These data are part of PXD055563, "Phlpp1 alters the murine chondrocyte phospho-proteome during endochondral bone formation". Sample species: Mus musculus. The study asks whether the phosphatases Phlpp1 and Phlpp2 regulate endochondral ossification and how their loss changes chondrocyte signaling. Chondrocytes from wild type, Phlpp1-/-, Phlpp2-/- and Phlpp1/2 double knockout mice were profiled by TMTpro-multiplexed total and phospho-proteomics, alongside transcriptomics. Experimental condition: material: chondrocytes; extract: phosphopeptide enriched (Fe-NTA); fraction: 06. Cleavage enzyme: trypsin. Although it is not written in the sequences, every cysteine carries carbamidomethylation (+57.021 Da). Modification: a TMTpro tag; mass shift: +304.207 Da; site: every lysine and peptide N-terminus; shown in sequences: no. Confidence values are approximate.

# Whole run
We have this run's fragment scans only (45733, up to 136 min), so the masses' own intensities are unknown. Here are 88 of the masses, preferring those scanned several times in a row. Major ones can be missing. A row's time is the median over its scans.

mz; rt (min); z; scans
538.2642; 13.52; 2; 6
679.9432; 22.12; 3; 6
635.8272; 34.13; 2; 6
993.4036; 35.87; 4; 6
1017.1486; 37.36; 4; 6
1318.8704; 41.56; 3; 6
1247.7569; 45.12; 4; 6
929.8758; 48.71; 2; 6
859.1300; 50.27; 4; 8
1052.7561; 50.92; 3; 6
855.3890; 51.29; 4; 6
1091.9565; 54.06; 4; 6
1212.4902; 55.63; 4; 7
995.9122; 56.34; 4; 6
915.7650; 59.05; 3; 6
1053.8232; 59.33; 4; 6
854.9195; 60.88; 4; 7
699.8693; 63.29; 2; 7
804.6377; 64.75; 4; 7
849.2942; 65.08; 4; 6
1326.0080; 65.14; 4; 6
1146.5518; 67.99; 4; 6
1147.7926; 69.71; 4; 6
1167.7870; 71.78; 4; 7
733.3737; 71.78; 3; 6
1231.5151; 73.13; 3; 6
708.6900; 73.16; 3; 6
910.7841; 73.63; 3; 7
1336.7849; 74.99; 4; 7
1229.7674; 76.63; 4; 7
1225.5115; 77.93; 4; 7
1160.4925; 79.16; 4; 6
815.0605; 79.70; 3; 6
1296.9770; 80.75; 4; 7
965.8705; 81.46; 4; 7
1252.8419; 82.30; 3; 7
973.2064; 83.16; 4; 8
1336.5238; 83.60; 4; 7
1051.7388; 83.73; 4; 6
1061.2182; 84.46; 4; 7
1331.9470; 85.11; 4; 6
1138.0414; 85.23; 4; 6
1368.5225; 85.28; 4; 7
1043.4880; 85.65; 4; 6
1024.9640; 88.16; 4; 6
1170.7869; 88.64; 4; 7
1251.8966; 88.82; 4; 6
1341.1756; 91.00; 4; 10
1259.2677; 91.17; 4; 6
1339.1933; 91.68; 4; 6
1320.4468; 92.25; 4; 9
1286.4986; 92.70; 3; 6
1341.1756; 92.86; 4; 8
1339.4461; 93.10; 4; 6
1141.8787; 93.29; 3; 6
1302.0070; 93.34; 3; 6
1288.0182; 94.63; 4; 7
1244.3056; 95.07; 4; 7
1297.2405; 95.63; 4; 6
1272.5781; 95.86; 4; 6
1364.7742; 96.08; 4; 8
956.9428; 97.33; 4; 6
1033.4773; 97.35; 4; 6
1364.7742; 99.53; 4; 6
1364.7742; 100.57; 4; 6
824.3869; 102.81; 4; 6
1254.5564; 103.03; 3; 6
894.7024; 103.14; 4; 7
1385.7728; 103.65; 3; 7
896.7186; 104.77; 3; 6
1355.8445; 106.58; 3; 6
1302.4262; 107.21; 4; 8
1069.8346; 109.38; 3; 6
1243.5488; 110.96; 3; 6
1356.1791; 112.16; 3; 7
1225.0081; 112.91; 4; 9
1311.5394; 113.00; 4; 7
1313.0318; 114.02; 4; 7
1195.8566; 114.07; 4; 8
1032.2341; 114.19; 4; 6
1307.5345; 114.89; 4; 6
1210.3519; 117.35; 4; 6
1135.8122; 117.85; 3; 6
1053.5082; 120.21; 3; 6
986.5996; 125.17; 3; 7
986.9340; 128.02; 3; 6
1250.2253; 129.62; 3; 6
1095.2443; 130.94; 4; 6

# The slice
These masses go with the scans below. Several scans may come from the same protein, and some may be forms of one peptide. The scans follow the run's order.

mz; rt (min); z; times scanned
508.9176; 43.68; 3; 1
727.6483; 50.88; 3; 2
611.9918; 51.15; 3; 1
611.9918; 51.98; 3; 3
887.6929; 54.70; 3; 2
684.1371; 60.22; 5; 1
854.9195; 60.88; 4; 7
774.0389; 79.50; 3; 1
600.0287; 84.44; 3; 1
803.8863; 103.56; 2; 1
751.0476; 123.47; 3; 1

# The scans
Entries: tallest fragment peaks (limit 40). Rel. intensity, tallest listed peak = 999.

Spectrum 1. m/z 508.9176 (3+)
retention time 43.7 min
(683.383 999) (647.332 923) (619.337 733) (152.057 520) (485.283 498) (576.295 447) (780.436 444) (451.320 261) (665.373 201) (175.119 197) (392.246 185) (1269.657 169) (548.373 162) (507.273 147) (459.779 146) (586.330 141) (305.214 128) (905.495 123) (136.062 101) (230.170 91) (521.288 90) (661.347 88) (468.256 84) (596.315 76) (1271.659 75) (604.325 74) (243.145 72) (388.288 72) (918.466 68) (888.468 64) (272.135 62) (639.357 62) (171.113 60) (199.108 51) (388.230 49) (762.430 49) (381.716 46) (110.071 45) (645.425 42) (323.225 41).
What each peak is: 175.12 [y1]; 388.23 [y3]; 485.28 [y4]; 243.15 [y4^2]; 586.33 [y5]; 683.38 [y6]; 780.44 [y7]; 392.25 [b1]; 507.27 [b2]; 272.14 [y2-NH3]; 468.26 [y4-NH3]; 665.37 [y6-H2O]; 762.43 [y7-H2O]; 381.72 [y7-H2O^2]; 576.30 [b3-H3PO4]; 647.33 [b4-H3PO4]; 171.11 [int(PT-CO)]; 199.11 [int(PT)]; 305.21 [whole tag]
Proposed sequence: SDS[Phospho]APPTPVNR
Match confidence: 99%
Other contenders: n/a
Source protein: Ral GTPase-activating protein subunit beta (Ralgapb, Q8BQZ4)

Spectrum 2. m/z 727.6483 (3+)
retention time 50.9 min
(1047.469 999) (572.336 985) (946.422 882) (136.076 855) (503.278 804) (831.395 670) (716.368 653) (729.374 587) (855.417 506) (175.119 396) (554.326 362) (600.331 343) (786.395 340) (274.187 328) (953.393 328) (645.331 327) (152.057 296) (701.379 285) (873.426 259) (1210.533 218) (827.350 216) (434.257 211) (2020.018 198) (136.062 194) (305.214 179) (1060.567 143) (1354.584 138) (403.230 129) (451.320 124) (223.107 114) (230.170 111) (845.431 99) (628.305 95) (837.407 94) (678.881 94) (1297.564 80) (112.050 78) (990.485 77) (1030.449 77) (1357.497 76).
What each peak is: 175.12 [y1]; 274.19 [y2]; 403.23 [y3]; 645.33 [y5]; 716.37 [y6]; 831.40 [y7]; 946.42 [y8]; 1047.47 [y9]; 1210.53 [y10]; 1297.56 [y11]; 1354.58 [y12]; 434.26 [b1]; 827.35 [b4]; 628.31 [y5-NH3]; 1030.45 [y9-NH3]; 503.28 [b2-H3PO4]; 600.33 [b3-H3PO4]; 729.37 [b4-H3PO4]; 786.40 [b5-H3PO4]; 873.43 [b6-H3PO4]; 953.39 [b6-H2O]; 136.08 [imm. Y]; 305.21 [whole tag]
Proposed sequence: ES[Phospho]PEGSYTDDANQEVR
Match confidence: 99%
Other contenders: n/a
Source protein: Formin-binding protein 1-like (Fnbp1l, Q8K012)

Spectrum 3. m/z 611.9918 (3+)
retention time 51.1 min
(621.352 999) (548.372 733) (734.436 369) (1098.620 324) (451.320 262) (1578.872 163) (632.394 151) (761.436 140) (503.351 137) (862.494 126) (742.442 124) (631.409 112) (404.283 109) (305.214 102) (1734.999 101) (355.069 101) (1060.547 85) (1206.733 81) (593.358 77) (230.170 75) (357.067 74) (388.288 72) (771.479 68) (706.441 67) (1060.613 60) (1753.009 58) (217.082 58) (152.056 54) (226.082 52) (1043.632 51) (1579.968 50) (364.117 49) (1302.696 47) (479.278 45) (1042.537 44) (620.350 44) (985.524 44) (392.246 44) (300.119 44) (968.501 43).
What each peak is: 451.32 [y1]; 548.37 [y2]; 392.25 [b1]; 479.28 [b2]; 621.35 [b4]; 734.44 [b5]; 862.49 [b6]; 631.41 [y3-H3PO4]; 593.36 [a4]; 706.44 [a5]; 305.21 [whole tag]
Proposed sequence: SSAAIQNET[Phospho]PK
Match confidence: 99%
Other contenders: n/a
Source protein: Protein FAM76B (Fam76b, Q80XP8)

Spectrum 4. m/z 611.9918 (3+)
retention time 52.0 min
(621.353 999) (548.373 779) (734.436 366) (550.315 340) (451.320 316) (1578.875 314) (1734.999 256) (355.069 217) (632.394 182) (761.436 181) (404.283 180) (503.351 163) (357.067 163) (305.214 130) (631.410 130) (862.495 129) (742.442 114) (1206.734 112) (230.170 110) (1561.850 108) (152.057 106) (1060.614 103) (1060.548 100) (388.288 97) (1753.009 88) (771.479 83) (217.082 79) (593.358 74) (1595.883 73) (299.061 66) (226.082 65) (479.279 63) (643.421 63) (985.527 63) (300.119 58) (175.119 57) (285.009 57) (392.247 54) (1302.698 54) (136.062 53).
Same precursor as scan 3. Shared peaks include scan 3's b1, b2, b4, b5, b6, y1 and y2.
What each peak is: 451.32 [y1]; 548.37 [y2]; 392.25 [b1]; 479.28 [b2]; 550.32 [b3]; 621.35 [b4]; 734.44 [b5]; 862.50 [b6]; 631.41 [y3-H3PO4]; 593.36 [a4]; 305.21 [whole tag]
Proposed sequence: SSAAIQNET[Phospho]PK
Match confidence: 99%
Other contenders: n/a
Source protein: Protein FAM76B (Fam76b, Q80XP8)

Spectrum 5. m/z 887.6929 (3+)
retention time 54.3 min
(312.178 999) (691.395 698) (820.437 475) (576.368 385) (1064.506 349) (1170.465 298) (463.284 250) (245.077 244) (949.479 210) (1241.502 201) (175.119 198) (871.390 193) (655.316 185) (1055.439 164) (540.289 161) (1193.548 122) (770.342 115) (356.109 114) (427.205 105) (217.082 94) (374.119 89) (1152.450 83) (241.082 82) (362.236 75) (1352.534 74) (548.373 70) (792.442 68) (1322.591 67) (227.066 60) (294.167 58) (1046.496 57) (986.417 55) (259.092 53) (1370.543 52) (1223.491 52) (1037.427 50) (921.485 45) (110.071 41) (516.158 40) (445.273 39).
What each peak is: 175.12 [y1]; 312.18 [y2]; 427.21 [y3]; 540.29 [y4]; 655.32 [y5]; 770.34 [y6]; 871.39 [y7]; 986.42 [y8]; 362.24 [b1]; 463.28 [b2]; 576.37 [b3]; 691.40 [b4]; 820.44 [b5]; 949.48 [b6]; 1064.51 [b7]; 1193.55 [b8]; 1322.59 [b9]; 294.17 [y2-H2O]; 1055.44 [y9-H3PO4]; 1170.47 [y10-H3PO4]; 1241.50 [y11-H3PO4]; 1370.54 [y12-H3PO4]; 445.27 [b2-H2O]; 1046.50 [b7-H2O]; 548.37 [a3]; 792.44 [a5]; 921.49 [a6]; 217.08 [int(DT)]; 227.07 [int(DE-H2O)]; 241.08 [int(EE-H2O)]; 245.08 [int(DE)]; 259.09 [int(EE)]; 356.11 [int(DEE-H2O)]; 374.12 [int(DEE)]; 110.07 [imm. H]
Proposed sequence: GTLDEEDEEADS[Phospho]DTDDIDHR
Match confidence: 99%
Other contenders: n/a
Source protein: GPN-loop GTPase 1 (Gpn1, Q8VCE2)

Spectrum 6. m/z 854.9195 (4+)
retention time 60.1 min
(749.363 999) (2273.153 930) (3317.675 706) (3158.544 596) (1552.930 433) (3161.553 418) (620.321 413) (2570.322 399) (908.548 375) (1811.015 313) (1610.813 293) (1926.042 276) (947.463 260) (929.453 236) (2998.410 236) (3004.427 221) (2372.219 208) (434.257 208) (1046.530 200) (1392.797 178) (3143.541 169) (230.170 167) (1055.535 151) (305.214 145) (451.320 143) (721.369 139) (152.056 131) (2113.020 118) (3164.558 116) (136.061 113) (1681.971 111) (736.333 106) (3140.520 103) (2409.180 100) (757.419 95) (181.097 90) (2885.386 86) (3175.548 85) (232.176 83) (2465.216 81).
What each peak is: 451.32 [y1]; 908.55 [y5]; 1552.93 [y8]; 1681.97 [y9]; 1811.02 [y10]; 1926.04 [y11]; 434.26 [b1]; 620.32 [b3]; 749.36 [b4]; 947.46 [b6]; 1046.53 [b7]; 2273.15 [y14-H3PO4]; 2372.22 [y15-H3PO4]; 2570.32 [y17-H3PO4]; 929.45 [b6-H2O]; 721.37 [a4]; 305.21 [whole tag]
Proposed sequence: EGEEPTVYS[Phospho]DDEEPKDETARK
Match confidence: 98%
Other contenders: n/a
Source protein: Membrane-associated progesterone receptor component 1 (Pgrmc1, O55022)

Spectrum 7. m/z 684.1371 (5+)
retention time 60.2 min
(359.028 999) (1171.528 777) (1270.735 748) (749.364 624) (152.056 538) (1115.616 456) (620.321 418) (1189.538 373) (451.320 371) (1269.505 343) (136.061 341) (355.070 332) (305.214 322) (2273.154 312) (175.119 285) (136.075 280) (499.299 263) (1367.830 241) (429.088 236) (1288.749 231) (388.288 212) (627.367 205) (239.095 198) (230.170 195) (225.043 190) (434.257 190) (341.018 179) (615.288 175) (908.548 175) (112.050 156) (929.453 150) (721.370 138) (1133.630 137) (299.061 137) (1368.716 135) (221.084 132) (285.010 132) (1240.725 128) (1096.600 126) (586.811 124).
Same neutral mass as scan 6, at another charge and at about the same time. The peaks in common include scan 6's b1, b3, b4, y1 and y5.
What each peak is: 451.32 [y1]; 908.55 [y5]; 434.26 [b1]; 620.32 [b3]; 749.36 [b4]; 2273.15 [y14-H3PO4]; 929.45 [b6-H2O]; 721.37 [a4]; 136.08 [imm. Y]; 305.21 [whole tag]
Proposed sequence: EGEEPTVYS[Phospho]DDEEPKDETARK
Match confidence: 60%
Other contenders: EGEEPT[Phospho]VYSDDEEPKDETARK (20%); EGEEPTVY[Phospho]SDDEEPKDETARK (10%)
Same sequence; the site is what is uncertain.
Source protein: Membrane-associated progesterone receptor component 1 (Pgrmc1, O55022)

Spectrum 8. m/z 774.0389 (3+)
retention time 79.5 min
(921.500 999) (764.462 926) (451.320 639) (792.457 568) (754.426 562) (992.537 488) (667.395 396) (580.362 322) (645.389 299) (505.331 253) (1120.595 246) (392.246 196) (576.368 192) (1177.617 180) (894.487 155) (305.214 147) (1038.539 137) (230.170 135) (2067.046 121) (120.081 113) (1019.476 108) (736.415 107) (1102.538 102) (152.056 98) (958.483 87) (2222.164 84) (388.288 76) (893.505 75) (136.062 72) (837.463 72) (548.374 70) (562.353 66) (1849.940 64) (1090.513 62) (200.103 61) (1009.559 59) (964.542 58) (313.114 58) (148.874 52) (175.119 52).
What each peak is: 451.32 [y1]; 580.36 [y2]; 667.40 [y3]; 754.43 [y4]; 958.48 [y6]; 1102.54 [y8]; 392.25 [b1]; 505.33 [b2]; 576.37 [b3]; 1019.48 [b6]; 1090.51 [b7]; 562.35 [y2-H2O]; 736.42 [y4-H2O]; 837.46 [y5-CH4SO]; 894.49 [y6-CH4SO]; 1038.54 [y8-CH4SO]; 645.39 [b4-H3PO4]; 792.46 [b5-H3PO4]; 921.50 [b6-H3PO4]; 992.54 [b7-H3PO4]; 1120.60 [b8-H3PO4]; 1177.62 [b9-H3PO4]; 548.37 [a3]; 200.10 [int(AQ)]; 120.08 [imm. F]; 305.21 [whole tag]
Proposed sequence: SLAS[Phospho]FEAQGSGM[Oxidation]SSEK
Match confidence: 99%
Other contenders: n/a
Source protein: Protein ITPRID2 (Itprid2, Q922B9)

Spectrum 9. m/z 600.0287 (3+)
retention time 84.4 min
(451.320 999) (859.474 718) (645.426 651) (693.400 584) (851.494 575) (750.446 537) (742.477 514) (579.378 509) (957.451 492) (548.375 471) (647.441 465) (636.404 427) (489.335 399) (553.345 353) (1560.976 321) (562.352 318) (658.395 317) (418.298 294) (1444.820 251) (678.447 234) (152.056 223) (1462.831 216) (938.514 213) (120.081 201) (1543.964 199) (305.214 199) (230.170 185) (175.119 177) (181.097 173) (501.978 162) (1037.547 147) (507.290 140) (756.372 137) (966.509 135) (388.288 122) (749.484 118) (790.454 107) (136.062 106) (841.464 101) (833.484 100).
What each peak is: 451.32 [y1]; 579.38 [y2]; 678.45 [y3]; 749.48 [y4]; 418.30 [b1]; 489.34 [b2]; 636.40 [b3]; 750.45 [b4]; 851.49 [b5]; 562.35 [y2-NH3]; 833.48 [b5-H2O]; 120.08 [imm. F]; 305.21 [whole tag]
Proposed sequence: IAFNTPTAVQK
Match confidence: 99%
Other contenders: n/a
Source protein: Integral membrane protein 2A (Itm2a, Q61500)

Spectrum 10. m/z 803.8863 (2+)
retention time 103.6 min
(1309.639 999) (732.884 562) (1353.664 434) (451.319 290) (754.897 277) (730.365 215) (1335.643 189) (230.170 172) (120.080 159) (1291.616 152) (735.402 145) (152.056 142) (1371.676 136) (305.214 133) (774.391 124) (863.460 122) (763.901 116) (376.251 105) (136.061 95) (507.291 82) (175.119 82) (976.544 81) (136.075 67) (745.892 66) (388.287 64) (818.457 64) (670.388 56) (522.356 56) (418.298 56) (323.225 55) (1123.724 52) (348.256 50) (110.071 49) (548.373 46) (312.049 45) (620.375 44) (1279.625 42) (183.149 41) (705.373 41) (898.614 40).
What each peak is: 175.12 [y1]; 376.25 [b1]; 507.29 [b2]; 620.38 [b3]; 735.40 [b4]; 863.46 [b5]; 976.54 [b6]; 774.39 [y7-H3PO4]; 348.26 [a1]; 754.90 [precursor-H3PO4^2]; 305.21 [whole tag]
Proposed sequence: AMLDQLMGTS[Phospho]R
Match confidence: 55%
Other contenders: AMLDQLMGT[Phospho]SR (45%)
Same sequence; the site is what is uncertain.
Source protein: Putative RNA-binding protein Luc7-like 2 (Luc7l2, Q7TNC4)

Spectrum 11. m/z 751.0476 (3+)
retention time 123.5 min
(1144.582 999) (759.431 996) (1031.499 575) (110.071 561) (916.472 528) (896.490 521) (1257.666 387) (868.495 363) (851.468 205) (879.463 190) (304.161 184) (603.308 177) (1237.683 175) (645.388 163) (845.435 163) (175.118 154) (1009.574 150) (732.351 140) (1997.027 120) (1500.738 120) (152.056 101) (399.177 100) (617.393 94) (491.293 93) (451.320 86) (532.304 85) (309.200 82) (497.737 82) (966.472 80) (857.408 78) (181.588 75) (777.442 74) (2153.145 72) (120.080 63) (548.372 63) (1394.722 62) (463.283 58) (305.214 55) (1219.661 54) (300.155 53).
What each peak is: 175.12 [y1]; 304.16 [y2]; 603.31 [y5]; 732.35 [y6]; 845.44 [y7]; 916.47 [y8]; 1031.50 [y9]; 1144.58 [y10]; 1257.67 [y11]; 1394.72 [y12]; 463.28 [b2]; 857.41 [b5]; 497.74 [b6^2]; 532.30 [b3-H3PO4]; 645.39 [b4-H3PO4]; 759.43 [b5-H3PO4]; 896.49 [b6-H3PO4]; 1009.57 [b7-H3PO4]; 1237.68 [b9-H3PO4]; 300.16 [int(LDA)]; 110.07 [imm. H]; 305.21 [whole tag]
Proposed sequence: SAS[Phospho]INHLLDALEAVEER
Match confidence: 90%
Other contenders: S[Phospho]ASINHLLDALEAVEER (5%)
Same sequence; the site is what is uncertain.
Source protein: Tumor necrosis factor receptor superfamily member 10B (Tnfrsf10b, Q9QZM4)

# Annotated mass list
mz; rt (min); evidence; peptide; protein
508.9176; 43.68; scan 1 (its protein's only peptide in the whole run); SDS[Phospho]APPTPVNR; Ralgapb (rests on one peptide)
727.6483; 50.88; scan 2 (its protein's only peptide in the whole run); ES[Phospho]PEGSYTDDANQEVR; Fnbp1l (rests on one peptide)
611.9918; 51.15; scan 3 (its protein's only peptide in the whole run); SSAAIQNET[Phospho]PK; Fam76b (rests on one peptide)
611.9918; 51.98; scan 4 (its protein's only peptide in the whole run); SSAAIQNET[Phospho]PK; Fam76b (rests on one peptide)
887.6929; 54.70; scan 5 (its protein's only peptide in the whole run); GTLDEEDEEADS[Phospho]DTDDIDHR; Gpn1 (rests on one peptide)
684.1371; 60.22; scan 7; EGEEPTVYS[Phospho]DDEEPKDETARK (site uncertain); Pgrmc1
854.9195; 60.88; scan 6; EGEEPTVYS[Phospho]DDEEPKDETARK; Pgrmc1
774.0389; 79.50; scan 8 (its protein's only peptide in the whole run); SLAS[Phospho]FEAQGSGM[Oxidation]SSEK; Itprid2 (rests on one peptide)
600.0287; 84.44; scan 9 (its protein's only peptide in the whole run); IAFNTPTAVQK; Itm2a (rests on one peptide)
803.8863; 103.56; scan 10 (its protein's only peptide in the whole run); AMLDQLMGTS[Phospho]R (site uncertain); Luc7l2 (rests on one peptide)
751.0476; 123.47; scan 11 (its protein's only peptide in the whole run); SAS[Phospho]INHLLDALEAVEER (site uncertain); Tnfrsf10b (rests on one peptide)